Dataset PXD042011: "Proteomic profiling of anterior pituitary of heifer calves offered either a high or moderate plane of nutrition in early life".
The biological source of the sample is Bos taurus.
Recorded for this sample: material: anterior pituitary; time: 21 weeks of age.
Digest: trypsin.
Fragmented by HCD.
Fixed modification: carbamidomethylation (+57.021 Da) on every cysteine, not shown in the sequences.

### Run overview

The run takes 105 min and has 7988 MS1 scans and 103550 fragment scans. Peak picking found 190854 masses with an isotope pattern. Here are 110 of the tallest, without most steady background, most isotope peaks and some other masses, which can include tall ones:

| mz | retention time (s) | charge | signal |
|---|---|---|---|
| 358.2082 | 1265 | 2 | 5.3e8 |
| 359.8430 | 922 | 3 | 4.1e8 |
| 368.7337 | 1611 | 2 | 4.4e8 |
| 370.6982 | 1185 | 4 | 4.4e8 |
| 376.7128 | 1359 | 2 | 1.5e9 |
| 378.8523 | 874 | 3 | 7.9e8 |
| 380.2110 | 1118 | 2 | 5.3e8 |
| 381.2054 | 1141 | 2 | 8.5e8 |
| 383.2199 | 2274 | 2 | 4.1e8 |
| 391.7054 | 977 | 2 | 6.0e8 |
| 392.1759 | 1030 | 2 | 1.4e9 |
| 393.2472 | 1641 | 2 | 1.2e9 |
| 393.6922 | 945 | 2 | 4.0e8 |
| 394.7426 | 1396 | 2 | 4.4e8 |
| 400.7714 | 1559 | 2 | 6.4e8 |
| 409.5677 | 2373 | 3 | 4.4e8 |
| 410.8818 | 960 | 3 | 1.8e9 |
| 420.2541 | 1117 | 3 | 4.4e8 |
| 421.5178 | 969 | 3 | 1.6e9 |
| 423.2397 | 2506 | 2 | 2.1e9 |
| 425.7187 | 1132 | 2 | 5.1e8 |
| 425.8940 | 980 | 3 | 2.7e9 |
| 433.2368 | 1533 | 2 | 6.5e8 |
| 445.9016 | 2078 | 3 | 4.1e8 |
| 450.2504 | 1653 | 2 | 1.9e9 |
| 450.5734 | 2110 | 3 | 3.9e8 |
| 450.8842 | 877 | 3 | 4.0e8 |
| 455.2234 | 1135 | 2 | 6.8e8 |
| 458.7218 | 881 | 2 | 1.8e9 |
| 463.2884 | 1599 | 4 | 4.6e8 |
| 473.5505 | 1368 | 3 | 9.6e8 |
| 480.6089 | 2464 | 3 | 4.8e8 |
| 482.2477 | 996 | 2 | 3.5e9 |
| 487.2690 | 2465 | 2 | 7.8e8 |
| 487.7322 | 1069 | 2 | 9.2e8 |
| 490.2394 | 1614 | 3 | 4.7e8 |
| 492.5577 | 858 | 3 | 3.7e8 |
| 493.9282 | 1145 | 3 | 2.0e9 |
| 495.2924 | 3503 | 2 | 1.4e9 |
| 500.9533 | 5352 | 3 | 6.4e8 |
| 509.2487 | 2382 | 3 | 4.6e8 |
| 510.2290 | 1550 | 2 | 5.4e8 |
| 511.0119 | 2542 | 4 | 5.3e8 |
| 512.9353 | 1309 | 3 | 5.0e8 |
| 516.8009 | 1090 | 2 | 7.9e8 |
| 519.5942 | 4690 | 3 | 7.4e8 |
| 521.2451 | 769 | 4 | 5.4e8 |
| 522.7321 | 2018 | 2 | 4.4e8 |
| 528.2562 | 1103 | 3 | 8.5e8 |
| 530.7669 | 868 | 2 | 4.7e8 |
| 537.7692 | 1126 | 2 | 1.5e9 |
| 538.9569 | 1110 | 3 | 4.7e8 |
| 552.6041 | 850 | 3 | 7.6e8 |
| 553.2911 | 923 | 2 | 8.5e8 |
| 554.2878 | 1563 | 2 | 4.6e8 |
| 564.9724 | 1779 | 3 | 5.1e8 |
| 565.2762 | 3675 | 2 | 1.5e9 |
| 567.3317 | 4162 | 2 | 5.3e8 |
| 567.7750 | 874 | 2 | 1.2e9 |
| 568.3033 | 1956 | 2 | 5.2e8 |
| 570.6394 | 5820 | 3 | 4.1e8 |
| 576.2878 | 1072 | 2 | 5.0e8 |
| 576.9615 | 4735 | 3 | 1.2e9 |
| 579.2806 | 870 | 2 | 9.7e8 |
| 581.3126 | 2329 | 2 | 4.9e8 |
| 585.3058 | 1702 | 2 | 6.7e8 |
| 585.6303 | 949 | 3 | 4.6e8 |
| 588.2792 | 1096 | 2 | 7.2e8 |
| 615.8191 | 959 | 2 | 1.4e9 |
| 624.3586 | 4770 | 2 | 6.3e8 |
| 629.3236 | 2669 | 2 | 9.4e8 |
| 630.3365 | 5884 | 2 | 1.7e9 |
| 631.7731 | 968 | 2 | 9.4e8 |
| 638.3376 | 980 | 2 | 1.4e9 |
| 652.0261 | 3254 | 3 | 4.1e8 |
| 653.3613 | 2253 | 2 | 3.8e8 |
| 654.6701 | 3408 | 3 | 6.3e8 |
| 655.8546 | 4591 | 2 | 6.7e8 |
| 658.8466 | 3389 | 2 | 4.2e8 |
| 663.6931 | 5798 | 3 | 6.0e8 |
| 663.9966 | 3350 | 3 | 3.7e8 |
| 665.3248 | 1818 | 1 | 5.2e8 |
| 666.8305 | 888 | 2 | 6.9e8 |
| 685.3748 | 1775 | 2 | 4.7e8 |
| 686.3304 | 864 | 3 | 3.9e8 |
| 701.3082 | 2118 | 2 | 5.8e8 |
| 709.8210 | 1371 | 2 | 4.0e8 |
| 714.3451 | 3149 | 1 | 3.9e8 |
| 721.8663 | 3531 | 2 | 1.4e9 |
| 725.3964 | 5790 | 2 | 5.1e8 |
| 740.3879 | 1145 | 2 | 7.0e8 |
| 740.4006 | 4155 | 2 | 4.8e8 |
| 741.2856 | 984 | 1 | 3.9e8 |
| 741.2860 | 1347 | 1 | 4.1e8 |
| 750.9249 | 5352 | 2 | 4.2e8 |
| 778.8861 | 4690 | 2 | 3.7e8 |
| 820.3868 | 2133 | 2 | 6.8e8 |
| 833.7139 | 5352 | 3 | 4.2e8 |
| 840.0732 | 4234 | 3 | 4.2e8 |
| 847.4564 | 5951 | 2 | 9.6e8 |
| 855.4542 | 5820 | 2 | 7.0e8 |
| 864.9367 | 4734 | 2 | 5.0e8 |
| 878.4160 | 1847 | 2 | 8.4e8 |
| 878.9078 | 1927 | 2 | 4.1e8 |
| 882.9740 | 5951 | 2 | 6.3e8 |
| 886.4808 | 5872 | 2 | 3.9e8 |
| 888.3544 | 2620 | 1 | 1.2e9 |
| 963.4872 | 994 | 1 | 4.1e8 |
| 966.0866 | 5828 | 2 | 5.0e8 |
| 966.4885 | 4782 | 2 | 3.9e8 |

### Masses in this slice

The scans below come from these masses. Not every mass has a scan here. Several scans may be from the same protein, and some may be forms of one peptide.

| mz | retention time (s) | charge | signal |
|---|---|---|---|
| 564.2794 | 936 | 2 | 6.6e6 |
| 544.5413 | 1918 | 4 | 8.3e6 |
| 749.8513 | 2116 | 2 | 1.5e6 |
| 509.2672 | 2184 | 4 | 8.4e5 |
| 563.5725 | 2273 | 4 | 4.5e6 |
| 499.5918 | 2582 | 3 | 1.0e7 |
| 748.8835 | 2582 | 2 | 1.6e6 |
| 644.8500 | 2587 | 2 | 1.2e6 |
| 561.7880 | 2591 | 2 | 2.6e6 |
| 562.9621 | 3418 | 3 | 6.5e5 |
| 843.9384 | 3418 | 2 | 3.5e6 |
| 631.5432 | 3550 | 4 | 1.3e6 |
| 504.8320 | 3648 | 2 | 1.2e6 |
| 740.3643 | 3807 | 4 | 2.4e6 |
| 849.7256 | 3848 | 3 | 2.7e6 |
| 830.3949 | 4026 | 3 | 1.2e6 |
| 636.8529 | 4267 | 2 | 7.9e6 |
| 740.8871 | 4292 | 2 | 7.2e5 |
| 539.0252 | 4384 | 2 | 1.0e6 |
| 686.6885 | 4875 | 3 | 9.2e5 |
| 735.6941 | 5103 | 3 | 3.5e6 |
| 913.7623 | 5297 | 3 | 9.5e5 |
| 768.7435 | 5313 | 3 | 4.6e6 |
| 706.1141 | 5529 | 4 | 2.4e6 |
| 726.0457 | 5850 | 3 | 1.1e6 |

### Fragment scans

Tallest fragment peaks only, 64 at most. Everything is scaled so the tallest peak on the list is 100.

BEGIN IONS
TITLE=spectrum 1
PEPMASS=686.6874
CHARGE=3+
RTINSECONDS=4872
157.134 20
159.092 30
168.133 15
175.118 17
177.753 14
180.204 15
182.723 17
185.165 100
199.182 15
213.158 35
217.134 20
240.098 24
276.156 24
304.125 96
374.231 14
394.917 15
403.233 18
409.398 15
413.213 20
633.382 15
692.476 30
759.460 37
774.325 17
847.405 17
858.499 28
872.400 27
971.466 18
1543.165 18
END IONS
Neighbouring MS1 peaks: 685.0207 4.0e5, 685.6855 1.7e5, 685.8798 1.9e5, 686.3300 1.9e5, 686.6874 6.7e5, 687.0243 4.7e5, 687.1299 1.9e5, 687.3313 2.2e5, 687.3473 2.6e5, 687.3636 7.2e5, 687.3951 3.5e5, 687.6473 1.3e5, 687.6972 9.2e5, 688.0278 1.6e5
First choice: VLSMTGVGQTLVWCLHKE
Conf.: probable, 90%
Protein: GTP cyclohydrolase 1 feedback regulatory protein (GCHFR, Q32L41)
Assignments:
159.092  imm W
185.165  a2
213.158  b2
276.156  y2
413.213  y3
872.400  y6
971.466  y7

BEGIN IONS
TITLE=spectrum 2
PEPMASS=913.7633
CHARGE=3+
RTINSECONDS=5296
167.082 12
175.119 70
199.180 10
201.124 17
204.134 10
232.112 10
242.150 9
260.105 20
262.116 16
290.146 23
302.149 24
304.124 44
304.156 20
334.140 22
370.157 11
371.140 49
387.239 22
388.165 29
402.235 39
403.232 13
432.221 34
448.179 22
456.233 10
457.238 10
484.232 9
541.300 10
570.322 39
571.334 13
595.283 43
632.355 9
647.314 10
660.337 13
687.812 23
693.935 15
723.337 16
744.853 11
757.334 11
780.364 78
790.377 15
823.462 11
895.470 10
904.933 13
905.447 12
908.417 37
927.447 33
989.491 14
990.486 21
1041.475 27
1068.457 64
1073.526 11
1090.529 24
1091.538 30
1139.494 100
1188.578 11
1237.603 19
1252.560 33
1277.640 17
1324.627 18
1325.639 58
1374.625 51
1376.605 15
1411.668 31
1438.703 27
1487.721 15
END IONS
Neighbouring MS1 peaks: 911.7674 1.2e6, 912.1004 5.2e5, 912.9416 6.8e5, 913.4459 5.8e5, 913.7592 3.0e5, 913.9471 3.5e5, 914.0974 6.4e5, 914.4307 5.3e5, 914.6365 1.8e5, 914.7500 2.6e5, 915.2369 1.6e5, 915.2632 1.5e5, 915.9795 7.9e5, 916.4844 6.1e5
First choice: VNVHFCGINFADILACQGQYQER
Conf.: confident, 99%
Protein: Quinone oxidoreductase-like protein 2 (A6QQF5)
Assignments:
175.119  y1
262.116  NF internal
304.156  y2
334.140  FAD internal
432.221  y3
448.179  NFAD internal
595.283  y4
687.812  b12^2
723.337  y5
757.334  b6
780.364  y6
908.417  y7
927.447  b8
1041.475  b9
1068.457  y8
1139.494  y9
1188.578  b10
1252.560  y10
1374.625  b12
1487.721  b13
Looks chimeric with: QMQLSFTSLEQELDR, 2+, precursor 912.94. Ions: b2 260.105, y2 290.146, b3 388.165, y3 403.232, y8 989.491, y9 1090.529, y10 1237.603

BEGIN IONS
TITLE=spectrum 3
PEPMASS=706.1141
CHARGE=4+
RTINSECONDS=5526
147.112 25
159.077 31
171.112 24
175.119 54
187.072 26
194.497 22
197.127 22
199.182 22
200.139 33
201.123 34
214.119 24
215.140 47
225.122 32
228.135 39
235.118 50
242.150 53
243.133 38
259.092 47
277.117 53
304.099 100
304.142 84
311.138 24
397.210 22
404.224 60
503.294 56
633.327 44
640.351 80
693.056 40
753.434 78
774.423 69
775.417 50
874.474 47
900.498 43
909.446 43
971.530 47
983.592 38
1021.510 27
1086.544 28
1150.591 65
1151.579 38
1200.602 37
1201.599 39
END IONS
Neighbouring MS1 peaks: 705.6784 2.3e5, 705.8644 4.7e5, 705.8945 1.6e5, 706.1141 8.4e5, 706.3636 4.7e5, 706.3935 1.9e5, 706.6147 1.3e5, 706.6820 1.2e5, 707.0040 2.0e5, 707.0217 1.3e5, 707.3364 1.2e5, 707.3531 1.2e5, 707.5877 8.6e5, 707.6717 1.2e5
First choice: IQPHIGEVFELEEVNDAFLHVTQR as its M+1 isotope
Conf.: confident, 99%
Protein: Quinone oxidoreductase-like protein 2 (A6QQF5)
Assignments:
175.119  y1
214.119  y5^3
225.122  b2-17
242.150  b2
404.224  y3
503.294  y4
640.351  y5
753.434  y6
775.417  b7
874.474  b8
900.498  y7
971.530  y8
1150.591  b10
1200.602  y10
1201.599  y10+i

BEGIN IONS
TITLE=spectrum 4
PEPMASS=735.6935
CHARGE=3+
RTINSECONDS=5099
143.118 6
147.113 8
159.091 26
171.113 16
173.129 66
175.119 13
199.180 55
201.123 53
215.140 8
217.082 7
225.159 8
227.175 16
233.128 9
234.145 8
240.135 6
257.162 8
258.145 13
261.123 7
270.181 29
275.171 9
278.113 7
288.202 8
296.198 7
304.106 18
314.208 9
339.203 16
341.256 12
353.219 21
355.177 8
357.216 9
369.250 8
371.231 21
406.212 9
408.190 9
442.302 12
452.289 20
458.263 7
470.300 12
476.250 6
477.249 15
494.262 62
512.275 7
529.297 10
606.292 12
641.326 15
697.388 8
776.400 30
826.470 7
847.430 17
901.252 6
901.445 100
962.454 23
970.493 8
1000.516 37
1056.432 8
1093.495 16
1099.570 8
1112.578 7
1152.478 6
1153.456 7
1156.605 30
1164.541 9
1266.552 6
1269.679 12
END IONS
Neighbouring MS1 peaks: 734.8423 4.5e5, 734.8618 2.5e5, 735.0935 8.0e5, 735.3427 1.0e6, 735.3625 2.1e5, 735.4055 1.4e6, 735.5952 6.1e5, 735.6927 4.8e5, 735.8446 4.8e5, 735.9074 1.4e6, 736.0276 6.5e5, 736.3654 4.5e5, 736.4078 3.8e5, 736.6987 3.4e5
First choice: AKTDLPAWSAAMDAGLEAMQK
Conf.: confident, 99%
Protein: Triokinase/FMN cyclase (TKFC, Q58DK4)
Assignments:
147.113  y1
159.091  imm W
257.162  y2-18
258.145  y2-17
275.171  y2
355.177  PAW internal
406.212  y3
458.263  KTDL internal
477.249  y4
512.275  b5-17
529.297  b5
606.292  y5
697.388  b7
776.400  y7
847.430  y8
962.454  y9
970.493  b9
1093.495  y10
1112.578  b11
1164.541  y11
Looks chimeric with: SIIGVVPYFPYSK, 2+, precursor 735.41. Ions: b2 201.123, y2 234.145, b3 314.208, b4 371.231, b5 470.300, y4 494.262, y5 641.326, y7 901.445, y8 1000.516, y10 1156.605

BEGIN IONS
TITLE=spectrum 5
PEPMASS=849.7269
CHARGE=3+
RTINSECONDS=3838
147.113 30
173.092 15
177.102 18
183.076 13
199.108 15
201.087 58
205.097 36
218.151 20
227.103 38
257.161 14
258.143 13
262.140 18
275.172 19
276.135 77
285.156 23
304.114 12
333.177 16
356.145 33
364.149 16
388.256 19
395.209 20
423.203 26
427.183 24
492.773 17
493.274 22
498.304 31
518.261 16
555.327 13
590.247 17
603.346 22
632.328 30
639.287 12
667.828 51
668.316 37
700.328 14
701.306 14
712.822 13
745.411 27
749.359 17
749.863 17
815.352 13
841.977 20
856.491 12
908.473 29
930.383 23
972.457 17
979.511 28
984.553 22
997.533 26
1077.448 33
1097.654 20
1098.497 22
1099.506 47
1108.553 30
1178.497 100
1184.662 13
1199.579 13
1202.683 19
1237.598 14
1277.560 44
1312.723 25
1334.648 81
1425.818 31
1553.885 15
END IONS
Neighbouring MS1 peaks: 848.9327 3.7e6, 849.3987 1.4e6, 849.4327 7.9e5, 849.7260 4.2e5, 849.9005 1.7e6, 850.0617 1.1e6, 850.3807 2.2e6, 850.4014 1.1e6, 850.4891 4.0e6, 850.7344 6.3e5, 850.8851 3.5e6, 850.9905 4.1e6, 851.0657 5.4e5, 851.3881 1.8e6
First choice: DRVAILVDDMADTCGTICHAADK
Conf.: probable, 90%
Protein: Ribose-phosphate pyrophosphokinase 1 (PRPS1, Q2HJ58)
Assignments:
147.113  y1
177.102  b3-18^2
262.140  y2
333.177  y3
555.327  b5
701.306  y6
972.457  y9
997.533  b9
Looks chimeric with: IRIDSLSAQLSQLQK, 2+, precursor 850.49. Ions: y2 275.172, y3 388.256, b4 498.304, y5 603.346, b8 856.491, b9 984.553, b11 1184.662, y11 1202.683, b12 1312.723, b13 1425.818

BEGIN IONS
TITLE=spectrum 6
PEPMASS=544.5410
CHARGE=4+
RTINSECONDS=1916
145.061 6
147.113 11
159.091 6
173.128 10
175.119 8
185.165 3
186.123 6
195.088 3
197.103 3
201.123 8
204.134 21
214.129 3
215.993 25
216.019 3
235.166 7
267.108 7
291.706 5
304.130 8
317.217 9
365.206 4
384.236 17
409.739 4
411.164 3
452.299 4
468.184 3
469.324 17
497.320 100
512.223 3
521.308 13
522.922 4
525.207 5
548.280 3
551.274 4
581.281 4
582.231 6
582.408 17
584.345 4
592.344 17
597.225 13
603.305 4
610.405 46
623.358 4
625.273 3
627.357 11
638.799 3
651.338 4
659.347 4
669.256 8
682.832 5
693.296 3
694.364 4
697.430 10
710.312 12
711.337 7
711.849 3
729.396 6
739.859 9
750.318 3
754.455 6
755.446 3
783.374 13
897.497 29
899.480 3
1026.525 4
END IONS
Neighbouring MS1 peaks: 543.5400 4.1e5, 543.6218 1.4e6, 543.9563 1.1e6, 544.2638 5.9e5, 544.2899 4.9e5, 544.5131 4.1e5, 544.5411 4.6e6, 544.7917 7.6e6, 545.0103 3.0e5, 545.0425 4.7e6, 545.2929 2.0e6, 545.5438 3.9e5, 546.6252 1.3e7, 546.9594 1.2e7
First choice: GRVALLSGGGSGHEPAHAGFIGK
Conf.: confident, 99%
Protein: Triokinase/FMN cyclase (TKFC, Q58DK4)
Assignments:
145.061  SG internal
147.113  y1
173.128  LS-28 internal
186.123  y2-18
195.088  GH internal
197.103  b2-17
201.123  LS internal
204.134  y2
214.129  b2
267.108  HE internal
317.217  y3
365.206  y7^2
384.236  b4
411.164  SGHE internal
469.324  a5
497.320  b5
521.308  y5
581.281  PAHAGF internal
582.408  a6
592.344  y6
610.405  b6
682.832  y14^2
697.430  b7
711.337  y15^2
729.396  y7
739.859  y16^2
754.455  b8
783.374  y17^2
897.497  y9
1026.525  y10

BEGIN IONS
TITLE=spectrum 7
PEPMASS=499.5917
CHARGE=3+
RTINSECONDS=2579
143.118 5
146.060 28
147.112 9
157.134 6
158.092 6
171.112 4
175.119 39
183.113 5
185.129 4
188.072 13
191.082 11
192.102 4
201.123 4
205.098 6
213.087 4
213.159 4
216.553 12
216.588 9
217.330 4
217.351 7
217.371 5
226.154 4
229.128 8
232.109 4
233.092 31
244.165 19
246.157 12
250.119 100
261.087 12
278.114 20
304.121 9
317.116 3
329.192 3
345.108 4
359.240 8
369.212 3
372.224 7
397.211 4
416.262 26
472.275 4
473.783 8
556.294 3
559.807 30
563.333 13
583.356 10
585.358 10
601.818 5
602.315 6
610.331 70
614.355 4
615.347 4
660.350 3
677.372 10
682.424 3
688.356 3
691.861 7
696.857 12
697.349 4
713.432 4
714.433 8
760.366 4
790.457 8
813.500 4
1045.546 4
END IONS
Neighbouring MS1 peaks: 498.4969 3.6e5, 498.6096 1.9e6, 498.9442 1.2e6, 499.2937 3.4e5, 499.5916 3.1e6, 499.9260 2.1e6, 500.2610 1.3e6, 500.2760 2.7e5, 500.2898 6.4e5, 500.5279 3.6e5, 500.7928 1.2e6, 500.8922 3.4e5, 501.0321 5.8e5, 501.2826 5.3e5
First choice: NYTGDRLNFGLAR
Conf.: confident, 99%
Protein: Triokinase/FMN cyclase (TKFC, Q58DK4)
Assignments:
143.118  GL-28 internal
157.134  LA-28 internal
158.092  y1-17
171.112  GL internal
175.119  y1
185.129  LA internal
205.098  FG internal
229.128  y2-17
246.157  y2
250.119  a2
261.087  b2-17
278.114  b2
359.240  y3
416.262  y4
473.783  y8^2
559.807  y10^2
563.333  y5
601.818  y11-17^2
602.315  y11-17^2+i
610.331  y11^2
660.350  y6-17
677.372  y6
691.861  y12^2
790.457  y7

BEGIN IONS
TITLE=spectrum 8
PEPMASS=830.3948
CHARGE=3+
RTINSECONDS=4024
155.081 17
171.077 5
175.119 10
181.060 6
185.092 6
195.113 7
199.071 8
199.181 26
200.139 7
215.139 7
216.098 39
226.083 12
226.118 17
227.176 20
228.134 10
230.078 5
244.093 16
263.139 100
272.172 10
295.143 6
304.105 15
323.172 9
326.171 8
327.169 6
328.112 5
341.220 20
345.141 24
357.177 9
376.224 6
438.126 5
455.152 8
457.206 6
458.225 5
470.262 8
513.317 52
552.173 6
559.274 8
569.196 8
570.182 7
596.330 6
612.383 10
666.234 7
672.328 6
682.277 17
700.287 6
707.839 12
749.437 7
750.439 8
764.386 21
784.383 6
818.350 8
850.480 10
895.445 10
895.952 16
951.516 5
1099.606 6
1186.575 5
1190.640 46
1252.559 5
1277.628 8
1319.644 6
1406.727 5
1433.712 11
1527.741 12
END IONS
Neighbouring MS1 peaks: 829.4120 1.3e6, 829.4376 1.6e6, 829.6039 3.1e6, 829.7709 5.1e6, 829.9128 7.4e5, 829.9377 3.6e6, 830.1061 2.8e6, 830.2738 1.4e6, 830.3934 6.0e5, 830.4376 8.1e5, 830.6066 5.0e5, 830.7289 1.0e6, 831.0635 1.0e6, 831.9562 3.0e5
First choice: ENGGDNLPSPTGSGDRPLPDHIPF
Conf.: possible, 60%
Not ruled out: something else (possible, 40%)
Protein: Tumor protein D52-like 2 (TPD52L2, Q3SYU8), if the peptide is right
Assignments:
216.098  a2
226.083  b2-18
230.078  GGD internal
244.093  b2
263.139  y2
326.171  LPD internal
376.224  y3
455.152  b5-18
569.196  b6-18
570.182  b6-17
682.277  b7-18
700.287  b7
895.445  y17^2
895.952  y17^2+i

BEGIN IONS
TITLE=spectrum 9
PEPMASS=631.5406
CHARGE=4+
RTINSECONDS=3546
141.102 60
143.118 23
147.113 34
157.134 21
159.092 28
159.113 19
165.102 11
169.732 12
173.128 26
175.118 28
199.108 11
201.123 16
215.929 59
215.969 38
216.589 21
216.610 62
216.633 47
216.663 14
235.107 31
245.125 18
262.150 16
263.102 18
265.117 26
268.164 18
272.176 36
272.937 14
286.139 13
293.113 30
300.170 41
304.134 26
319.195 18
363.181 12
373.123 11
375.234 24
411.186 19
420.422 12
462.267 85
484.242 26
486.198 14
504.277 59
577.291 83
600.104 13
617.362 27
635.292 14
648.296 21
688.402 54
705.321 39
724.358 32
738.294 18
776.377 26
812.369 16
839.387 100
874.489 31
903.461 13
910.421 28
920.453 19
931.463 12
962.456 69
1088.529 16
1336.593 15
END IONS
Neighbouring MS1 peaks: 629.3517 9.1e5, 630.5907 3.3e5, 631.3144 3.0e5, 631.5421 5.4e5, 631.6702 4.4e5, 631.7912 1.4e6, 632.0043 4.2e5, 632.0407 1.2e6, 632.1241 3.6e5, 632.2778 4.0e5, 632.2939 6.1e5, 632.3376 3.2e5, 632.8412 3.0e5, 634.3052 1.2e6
First choice: unassigned

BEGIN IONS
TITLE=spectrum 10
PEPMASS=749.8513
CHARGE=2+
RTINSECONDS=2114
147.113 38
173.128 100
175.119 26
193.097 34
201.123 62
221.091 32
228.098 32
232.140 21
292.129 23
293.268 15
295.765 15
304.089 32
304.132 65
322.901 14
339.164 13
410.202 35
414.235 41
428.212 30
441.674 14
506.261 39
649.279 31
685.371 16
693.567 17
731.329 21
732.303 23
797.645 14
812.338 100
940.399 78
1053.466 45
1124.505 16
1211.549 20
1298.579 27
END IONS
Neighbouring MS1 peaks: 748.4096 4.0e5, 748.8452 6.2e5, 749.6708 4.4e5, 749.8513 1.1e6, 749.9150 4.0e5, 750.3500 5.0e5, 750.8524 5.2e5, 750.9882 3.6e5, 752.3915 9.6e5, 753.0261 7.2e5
First choice: SLSSALQYCQEGR
Conf.: confident, 99%
Protein: Quinone oxidoreductase-like protein 2 (A6QQF5)
Assignments:
173.128  a2
175.119  y1
201.123  b2
232.140  y2
292.129  QY internal
428.212  b5-18
649.279  y5
812.338  y6
940.399  y7
1053.466  y8
1124.505  y9
1211.549  y10
1298.579  y11

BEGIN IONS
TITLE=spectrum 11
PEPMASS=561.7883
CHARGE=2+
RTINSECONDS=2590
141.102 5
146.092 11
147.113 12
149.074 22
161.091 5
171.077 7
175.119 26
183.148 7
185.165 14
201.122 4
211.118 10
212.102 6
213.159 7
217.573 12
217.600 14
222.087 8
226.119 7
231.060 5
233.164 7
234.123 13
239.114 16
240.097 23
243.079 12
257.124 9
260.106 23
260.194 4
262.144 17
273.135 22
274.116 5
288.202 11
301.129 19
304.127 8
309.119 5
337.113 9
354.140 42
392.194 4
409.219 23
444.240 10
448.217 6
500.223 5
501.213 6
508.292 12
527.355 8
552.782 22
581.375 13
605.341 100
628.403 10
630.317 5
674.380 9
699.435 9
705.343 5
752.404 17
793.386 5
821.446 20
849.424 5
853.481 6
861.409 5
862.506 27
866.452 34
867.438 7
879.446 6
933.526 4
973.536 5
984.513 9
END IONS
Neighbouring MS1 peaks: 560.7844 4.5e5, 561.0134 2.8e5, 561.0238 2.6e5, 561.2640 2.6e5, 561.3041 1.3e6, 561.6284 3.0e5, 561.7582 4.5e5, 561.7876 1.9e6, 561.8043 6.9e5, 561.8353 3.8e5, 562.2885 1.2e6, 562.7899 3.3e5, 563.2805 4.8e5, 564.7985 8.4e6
First choice: QQNFPVFSR
Conf.: confident, 99%
Protein: Quinone oxidoreductase-like protein 2 (A6QQF5)
Assignments:
175.119  y1
239.114  b2-18
240.097  b2-17
257.124  b2
354.140  b3-17
392.194  y3-17
409.219  y3
500.223  b4-18
501.213  b4-17
508.292  y4
552.782  prec-18^2
605.341  y5
752.404  y6
849.424  y7-17
866.452  y7
Looks chimeric with: MQYATGPLLK, 2+, precursor 561.30. Ions: y1 147.113, b2 260.106, y5 527.355, y6 628.403, y7 699.435, y8 862.506

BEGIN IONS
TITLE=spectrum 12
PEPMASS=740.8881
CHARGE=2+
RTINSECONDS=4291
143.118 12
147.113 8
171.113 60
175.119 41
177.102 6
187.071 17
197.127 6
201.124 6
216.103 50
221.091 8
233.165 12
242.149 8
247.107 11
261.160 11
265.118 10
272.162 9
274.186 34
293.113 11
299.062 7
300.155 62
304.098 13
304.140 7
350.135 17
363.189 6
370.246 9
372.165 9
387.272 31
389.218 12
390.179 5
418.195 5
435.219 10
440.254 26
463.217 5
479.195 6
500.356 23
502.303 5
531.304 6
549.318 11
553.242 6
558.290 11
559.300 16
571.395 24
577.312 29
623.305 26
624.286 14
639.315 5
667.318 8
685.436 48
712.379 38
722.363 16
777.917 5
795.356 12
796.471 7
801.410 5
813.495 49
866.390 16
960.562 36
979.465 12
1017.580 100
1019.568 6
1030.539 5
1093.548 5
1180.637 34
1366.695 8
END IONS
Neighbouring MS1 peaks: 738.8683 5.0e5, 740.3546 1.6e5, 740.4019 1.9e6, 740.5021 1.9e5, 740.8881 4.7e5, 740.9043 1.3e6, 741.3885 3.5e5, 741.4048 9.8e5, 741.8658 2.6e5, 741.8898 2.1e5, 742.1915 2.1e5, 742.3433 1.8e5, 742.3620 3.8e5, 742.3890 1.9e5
First choice: FLQLLAGDPYSEK
Conf.: probable, 90%
Protein: Biotinidase (BTD, A6QQ07)
Assignments:
147.113  y1
233.165  a2
261.160  b2
363.189  y3
389.218  b3
502.303  b4
623.305  y5
795.356  y7
866.390  y8
979.465  y9
Looks chimeric with: LGEYGFQNALIVR, 2+, precursor 740.40. Ions: b2 171.113, y1 175.119, y2 274.186, b3 300.155, y3 387.272, b4 463.217, y4 500.356, y5 571.395, y6 685.436, y7 813.495, y8 960.562, y9 1017.580

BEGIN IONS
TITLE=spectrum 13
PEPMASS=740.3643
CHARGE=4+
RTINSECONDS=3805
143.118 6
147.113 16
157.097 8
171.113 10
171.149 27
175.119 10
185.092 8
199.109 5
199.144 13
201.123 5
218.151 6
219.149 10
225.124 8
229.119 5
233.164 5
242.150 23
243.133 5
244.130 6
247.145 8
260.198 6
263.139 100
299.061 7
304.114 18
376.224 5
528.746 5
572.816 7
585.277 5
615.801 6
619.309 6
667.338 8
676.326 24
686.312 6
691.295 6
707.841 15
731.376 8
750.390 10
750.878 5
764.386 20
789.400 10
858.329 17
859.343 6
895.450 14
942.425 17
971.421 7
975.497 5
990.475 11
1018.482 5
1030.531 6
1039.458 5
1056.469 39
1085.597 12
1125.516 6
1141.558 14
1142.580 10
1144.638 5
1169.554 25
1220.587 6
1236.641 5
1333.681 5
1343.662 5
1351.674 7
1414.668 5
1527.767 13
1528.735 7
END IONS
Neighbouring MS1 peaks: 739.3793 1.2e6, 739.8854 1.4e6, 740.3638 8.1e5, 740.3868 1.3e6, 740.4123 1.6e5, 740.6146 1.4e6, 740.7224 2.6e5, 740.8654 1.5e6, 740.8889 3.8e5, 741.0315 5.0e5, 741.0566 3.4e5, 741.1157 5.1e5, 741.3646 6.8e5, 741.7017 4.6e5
First choice: VVGGREN(deam)GGDNLPSPTGSGDRPLPDHIPF
Conf.: possible, 55%
Not ruled out: something else (possible, 45%)
Protein: Tumor protein D52-like 2 (TPD52L2, Q3SYU8), if the peptide is right
Assignments:
171.149  a2
199.144  b2
263.139  y2
376.224  y3
528.746  b11^2
585.277  b12^2
667.338  y12-17^2
895.450  y17^2
942.425  b10
1039.458  b11-17
1056.469  b11
1141.558  a12
1169.554  b12

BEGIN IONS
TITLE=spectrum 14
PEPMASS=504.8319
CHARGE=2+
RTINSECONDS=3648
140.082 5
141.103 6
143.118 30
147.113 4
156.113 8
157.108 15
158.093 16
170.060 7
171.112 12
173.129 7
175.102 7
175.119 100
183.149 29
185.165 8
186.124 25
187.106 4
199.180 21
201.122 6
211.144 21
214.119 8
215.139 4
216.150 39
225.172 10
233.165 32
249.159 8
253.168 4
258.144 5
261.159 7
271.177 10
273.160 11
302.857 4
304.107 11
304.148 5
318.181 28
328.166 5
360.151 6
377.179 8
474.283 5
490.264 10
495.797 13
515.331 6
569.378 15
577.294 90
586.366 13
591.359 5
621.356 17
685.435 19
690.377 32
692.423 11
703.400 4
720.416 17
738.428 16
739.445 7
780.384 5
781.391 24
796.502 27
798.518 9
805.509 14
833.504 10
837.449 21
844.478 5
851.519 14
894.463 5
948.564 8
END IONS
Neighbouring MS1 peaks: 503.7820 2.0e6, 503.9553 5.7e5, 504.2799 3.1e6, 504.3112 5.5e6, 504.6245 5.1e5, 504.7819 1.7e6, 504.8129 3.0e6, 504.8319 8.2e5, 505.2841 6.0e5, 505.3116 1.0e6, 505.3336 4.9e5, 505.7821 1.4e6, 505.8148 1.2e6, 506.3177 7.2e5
First choice: IPIVAGIVAR
Conf.: confident, 99%
Protein: Mitochondrial glutathione transporter SLC25A40 (SLC25A40, Q0VCH6)
Assignments:
157.108  y1-18
158.093  y1-17
175.119  y1
183.149  a2
211.144  b2
515.331  y5
586.366  y6
685.435  y7
798.518  y8
Looks chimeric with: RLFGFVLR, 2+, precursor 504.31. Ions: b4 474.283, y5 591.359, b6 720.416, y6 738.428, b7 833.504, y7 851.519

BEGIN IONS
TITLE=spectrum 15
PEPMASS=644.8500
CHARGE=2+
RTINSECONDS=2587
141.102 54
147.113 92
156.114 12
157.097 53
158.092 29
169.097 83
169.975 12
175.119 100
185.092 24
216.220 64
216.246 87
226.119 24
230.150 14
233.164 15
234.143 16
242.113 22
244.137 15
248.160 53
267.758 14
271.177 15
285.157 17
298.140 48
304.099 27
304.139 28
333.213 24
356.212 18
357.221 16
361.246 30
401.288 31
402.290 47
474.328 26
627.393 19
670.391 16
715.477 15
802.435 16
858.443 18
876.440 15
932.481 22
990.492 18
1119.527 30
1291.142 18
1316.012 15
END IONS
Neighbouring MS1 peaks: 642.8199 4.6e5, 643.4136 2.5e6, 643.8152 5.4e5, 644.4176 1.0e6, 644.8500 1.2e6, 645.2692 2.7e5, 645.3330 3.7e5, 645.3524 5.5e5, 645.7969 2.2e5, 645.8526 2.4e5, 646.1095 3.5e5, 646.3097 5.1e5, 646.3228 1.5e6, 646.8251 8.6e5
First choice: SPGANM(ox)LQILTK
Conf.: confident, 99%
Protein: Triokinase/FMN cyclase (TKFC, Q58DK4)
Assignments:
147.113  y1
157.097  a2
185.092  b2
226.119  PGA internal
230.150  y2-18
242.113  b3
248.160  y2
361.246  y3
474.328  y4
715.477  y6

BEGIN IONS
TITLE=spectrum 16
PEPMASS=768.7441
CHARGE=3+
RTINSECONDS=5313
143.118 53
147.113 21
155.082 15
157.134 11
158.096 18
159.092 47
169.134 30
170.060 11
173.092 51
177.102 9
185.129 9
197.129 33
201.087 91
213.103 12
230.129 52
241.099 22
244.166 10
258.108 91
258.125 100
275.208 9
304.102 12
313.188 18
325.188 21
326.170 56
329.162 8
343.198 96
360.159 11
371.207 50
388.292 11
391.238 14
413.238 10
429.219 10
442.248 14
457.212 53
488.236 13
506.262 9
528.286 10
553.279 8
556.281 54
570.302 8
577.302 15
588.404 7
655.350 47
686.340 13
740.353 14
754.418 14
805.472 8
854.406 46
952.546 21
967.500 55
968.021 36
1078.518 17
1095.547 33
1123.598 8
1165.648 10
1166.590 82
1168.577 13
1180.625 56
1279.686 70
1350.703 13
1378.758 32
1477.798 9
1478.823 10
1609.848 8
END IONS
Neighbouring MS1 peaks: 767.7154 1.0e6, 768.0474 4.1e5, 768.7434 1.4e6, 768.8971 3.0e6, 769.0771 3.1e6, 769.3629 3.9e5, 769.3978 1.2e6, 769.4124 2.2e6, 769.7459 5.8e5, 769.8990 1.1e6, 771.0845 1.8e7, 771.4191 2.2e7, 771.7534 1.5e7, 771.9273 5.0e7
First choice: AEGIPVEMVVVGDDSAFTVLKK
Conf.: confident, 99%
Protein: Triokinase/FMN cyclase (TKFC, Q58DK4)
Assignments:
147.113  y1
173.092  a2
201.087  b2
258.108  b3
275.208  y2
326.170  PVE internal
360.159  VEM internal
388.292  y3
457.212  PVEM internal
556.281  PVEMV internal
588.404  y5
655.350  PVEMVV internal
1123.598  y10
1180.625  y11
1279.686  y12
1378.758  y13

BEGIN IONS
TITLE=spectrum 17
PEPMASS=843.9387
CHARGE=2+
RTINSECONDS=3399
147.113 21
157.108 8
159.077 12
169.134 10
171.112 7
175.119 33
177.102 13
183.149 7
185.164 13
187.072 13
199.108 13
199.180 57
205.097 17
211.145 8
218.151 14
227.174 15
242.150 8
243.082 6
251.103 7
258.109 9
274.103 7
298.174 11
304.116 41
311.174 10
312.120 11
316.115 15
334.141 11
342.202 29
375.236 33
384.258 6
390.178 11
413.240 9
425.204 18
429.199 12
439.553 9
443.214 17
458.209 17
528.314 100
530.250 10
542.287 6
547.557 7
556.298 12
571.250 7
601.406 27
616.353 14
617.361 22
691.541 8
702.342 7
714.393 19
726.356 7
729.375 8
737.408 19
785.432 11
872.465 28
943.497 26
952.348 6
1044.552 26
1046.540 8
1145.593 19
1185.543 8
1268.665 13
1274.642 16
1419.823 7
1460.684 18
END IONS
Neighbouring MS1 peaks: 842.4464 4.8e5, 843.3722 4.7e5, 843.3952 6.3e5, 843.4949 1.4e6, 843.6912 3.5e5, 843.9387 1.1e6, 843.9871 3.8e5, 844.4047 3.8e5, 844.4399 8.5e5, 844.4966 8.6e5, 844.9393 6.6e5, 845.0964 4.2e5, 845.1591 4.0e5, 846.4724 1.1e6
First choice: LIDAETTASAWPNVAK
Conf.: confident, 99%
Protein: Triokinase/FMN cyclase (TKFC, Q58DK4)
Assignments:
147.113  y1
159.077  AS internal
171.112  VA internal
187.072  DA internal
199.180  a2
218.151  y2
227.174  b2
311.174  PNV internal
316.115  DAE internal
342.202  b3
413.240  b4
429.199  IDAE internal
528.314  y5
542.287  b5
714.393  y6
726.356  b7-18
785.432  y7
872.465  y8
943.497  y9
1044.552  y10
1145.593  y11
1274.642  y12
1460.684  y14

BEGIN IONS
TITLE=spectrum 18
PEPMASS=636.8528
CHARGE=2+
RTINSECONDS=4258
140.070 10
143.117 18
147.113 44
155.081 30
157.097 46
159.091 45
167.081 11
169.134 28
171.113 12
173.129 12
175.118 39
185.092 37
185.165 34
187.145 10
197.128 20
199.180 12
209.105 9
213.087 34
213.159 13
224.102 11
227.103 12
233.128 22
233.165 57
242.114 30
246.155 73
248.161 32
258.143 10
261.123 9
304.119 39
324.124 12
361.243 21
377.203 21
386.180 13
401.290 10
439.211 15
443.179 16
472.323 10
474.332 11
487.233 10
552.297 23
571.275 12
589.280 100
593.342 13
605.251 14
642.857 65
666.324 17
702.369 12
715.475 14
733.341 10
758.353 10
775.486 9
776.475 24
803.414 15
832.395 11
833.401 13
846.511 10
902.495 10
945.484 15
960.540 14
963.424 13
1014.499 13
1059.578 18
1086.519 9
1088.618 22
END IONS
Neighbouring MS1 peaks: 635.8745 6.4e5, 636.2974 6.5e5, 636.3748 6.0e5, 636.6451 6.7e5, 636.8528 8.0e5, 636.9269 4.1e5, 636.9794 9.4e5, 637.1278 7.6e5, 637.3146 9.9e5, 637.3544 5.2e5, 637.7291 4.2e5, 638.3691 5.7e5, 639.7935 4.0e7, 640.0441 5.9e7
Compared with scan 15, the neutral mass is about 15.99 Da lighter. The peaks in common include scan 15's b2, b3, y1, y2, y3, y4 and y6.
First choice: SPGANMLQILTK
Conf.: confident, 99%
Protein: Triokinase/FMN cyclase (TKFC, Q58DK4)
Assignments:
147.113  y1
157.097  a2
167.081  b2-18
185.092  b2
224.102  b3-18
242.114  b3
248.161  y2
361.243  y3
474.332  y4
487.233  NMLQ internal
593.342  y11^2
715.475  y6
846.511  y7
960.540  y8
1088.618  y10
Looks chimeric with: LFTFHADICTLPDTEK, 3+, precursor 636.64. Ions: y3 377.203, y5 589.280, y6 702.369, y7 803.414, b7 832.395, b8 945.484

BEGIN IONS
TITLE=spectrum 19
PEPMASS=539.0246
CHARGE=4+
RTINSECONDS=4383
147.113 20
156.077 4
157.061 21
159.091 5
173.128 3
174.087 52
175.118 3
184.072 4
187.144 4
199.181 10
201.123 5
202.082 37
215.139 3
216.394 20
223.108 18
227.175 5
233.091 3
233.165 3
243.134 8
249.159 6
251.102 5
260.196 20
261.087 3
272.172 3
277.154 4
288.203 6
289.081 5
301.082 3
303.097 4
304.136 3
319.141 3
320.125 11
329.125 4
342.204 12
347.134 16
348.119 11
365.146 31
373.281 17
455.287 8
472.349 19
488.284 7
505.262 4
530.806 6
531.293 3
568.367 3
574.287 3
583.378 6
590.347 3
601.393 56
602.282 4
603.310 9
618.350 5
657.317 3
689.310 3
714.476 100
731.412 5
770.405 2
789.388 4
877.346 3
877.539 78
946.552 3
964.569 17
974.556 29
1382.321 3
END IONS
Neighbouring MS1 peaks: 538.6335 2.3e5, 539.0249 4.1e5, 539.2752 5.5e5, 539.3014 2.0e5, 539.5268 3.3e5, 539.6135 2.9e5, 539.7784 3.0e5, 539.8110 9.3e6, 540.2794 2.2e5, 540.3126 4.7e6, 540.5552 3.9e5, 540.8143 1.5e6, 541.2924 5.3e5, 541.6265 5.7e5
First choice: no confident match
Several fragments fit a peptide of similar m/z: NSYLEVLLK, 2+, precursor 539.81. Ions: y1 147.113, b2 202.082, y2 260.196, b3 365.146, y3 373.281, y4 472.349, y5 601.393, y6 714.476, y7 877.539, y8 964.569

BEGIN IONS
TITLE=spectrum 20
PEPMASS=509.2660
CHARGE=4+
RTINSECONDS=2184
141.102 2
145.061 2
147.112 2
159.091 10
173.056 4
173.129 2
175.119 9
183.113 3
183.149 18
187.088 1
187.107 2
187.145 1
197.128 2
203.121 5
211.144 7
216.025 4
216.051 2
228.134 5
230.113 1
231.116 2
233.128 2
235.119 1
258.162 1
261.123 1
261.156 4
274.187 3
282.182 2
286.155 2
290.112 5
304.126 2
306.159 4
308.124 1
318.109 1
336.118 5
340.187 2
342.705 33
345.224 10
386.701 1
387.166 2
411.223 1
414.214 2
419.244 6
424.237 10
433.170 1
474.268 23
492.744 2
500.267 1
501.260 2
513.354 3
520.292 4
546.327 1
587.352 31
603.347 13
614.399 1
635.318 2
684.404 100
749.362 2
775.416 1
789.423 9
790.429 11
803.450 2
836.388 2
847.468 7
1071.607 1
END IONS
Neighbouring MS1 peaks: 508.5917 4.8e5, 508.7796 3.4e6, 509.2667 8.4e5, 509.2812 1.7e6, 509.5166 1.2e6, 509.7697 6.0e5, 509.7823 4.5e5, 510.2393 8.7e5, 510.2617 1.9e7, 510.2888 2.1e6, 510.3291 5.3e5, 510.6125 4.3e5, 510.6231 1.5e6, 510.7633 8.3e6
First choice: PIAQKPEPHSLSNDTLMR
Conf.: probable, 90%
Protein: Diablo IAP-binding mitochondrial protein (DIABLO, A0AAA9T9X9)
Assignments:
175.119  y1
183.149  a2
211.144  b2
261.156  b5-17^2
282.182  b3
306.159  y2
419.244  y3
520.292  y4
635.318  y5
749.362  y6
836.388  y7

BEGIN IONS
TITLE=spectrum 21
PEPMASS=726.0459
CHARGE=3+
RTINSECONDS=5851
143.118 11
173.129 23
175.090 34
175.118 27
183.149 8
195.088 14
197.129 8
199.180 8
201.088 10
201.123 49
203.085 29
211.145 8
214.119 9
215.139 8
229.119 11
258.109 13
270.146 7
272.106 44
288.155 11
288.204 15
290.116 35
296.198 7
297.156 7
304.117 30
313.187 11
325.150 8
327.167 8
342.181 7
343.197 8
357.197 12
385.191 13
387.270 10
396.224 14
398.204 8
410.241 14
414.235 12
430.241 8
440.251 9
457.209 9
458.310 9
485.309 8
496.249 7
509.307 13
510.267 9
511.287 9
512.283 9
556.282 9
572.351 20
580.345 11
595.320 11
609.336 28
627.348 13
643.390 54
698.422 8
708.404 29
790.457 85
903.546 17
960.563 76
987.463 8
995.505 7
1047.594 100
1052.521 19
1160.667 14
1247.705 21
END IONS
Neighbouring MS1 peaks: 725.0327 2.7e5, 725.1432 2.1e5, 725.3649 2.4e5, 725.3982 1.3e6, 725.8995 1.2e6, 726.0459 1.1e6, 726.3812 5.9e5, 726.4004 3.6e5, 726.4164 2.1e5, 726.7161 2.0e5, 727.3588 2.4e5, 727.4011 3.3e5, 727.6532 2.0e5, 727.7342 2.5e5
Compared with scan 16, the neutral mass is about 128.09 Da lighter. Shared peaks include scan 16's b2 and b3. Moved by the same mass: scan 16's y10 to 995.505 (y9 here), y11 to 1052.521 (y10 here).
First choice: AEGIPVEMVVVGDDSAFTVLK
Conf.: possible, 60%
Not ruled out: something else (possible, 40%)
Protein: Triokinase/FMN cyclase (TKFC, Q58DK4), if the peptide is right
Assignments:
201.088  b2
258.109  b3
995.505  y9
1052.521  y10

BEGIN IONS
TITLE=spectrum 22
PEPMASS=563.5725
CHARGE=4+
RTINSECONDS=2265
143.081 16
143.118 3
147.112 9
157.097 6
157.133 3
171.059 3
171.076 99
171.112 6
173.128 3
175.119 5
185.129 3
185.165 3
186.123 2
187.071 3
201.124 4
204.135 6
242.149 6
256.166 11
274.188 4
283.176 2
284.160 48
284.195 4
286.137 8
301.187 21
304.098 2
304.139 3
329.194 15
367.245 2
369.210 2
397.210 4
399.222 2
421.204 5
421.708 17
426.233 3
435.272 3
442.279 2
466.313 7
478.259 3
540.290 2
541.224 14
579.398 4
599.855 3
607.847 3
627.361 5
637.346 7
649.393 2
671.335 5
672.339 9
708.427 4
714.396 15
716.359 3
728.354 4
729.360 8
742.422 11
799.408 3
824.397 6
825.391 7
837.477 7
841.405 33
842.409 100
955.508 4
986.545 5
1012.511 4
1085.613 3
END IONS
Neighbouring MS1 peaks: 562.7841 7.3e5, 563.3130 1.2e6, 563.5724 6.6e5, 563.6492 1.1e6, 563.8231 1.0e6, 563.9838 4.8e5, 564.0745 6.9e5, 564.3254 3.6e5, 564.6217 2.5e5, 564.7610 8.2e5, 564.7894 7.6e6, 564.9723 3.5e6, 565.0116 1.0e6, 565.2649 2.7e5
First choice: RPLVIEEVTPRPVQPHEVR
Conf.: probable, 90%
Protein: Quinone oxidoreductase-like protein 2 (A6QQF5)
Assignments:
175.119  y1
274.188  y2
367.245  b3
466.313  b4
540.290  y4
579.398  b5
607.847  y10^2
637.346  y5
837.477  b7

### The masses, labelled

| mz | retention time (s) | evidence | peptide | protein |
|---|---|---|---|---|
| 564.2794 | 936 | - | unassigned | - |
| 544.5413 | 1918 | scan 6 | GRVALLSGGGSGHEPAHAGFIGK | TKFC |
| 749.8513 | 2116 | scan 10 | SLSSALQYCQEGR | Quinone oxidoreductase-like protein 2 (A6QQF5) |
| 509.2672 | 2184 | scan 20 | PIAQKPEPHSLSNDTLMR | DIABLO |
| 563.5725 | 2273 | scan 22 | RPLVIEEVTPRPVQPHEVR | Quinone oxidoreductase-like protein 2 (A6QQF5) |
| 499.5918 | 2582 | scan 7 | NYTGDRLNFGLAR | TKFC |
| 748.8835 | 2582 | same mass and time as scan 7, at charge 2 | NYTGDRLNFGLAR | TKFC |
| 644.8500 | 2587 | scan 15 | SPGANM(ox)LQILTK | TKFC |
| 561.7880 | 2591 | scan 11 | QQNFPVFSR | Quinone oxidoreductase-like protein 2 (A6QQF5) |
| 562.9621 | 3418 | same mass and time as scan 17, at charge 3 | LIDAETTASAWPNVAK | TKFC |
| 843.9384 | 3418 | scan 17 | LIDAETTASAWPNVAK | TKFC |
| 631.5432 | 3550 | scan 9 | unassigned | - |
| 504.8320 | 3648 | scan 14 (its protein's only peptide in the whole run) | IPIVAGIVAR | SLC25A40 (rests on one peptide) |
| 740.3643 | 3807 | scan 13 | VVGGREN(deam)GGDNLPSPTGSGDRPLPDHIPF (uncertain) | TPD52L2, if the peptide is right |
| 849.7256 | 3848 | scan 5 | DRVAILVDDMADTCGTICHAADK | PRPS1 |
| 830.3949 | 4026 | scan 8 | ENGGDNLPSPTGSGDRPLPDHIPF (uncertain) | TPD52L2, if the peptide is right |
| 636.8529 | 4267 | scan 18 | SPGANMLQILTK | TKFC |
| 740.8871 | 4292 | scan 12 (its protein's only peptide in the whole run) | FLQLLAGDPYSEK | BTD (rests on one peptide) |
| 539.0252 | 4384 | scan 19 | unassigned | - |
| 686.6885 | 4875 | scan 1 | VLSMTGVGQTLVWCLHKE | GCHFR |
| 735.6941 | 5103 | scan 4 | AKTDLPAWSAAMDAGLEAMQK | TKFC |
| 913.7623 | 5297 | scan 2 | VNVHFCGINFADILACQGQYQER | Quinone oxidoreductase-like protein 2 (A6QQF5) |
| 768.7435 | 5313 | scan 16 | AEGIPVEMVVVGDDSAFTVLKK | TKFC |
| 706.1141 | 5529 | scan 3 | IQPHIGEVFELEEVNDAFLHVTQR as its M+1 isotope | Quinone oxidoreductase-like protein 2 (A6QQF5) |
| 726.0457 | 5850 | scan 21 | AEGIPVEMVVVGDDSAFTVLK (uncertain) | TKFC, if the peptide is right |

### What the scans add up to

- Scans 2, 3, 10, 11 and 22: 5 peptides of Quinone oxidoreductase-like protein 2 (A6QQF5). These scans cover residues 36-77 and 293-338 of its 349 residues.
- Scans 4, 6, 7, 15, 16, 17 and 18: 6 peptides of Triokinase/FMN cyclase (TKFC, Q58DK4). These scans cover residues 47-69, 110-122, 127-148, 326-341, 464-484 and 511-522 of its 578 residues. Scan 21 may belong here too.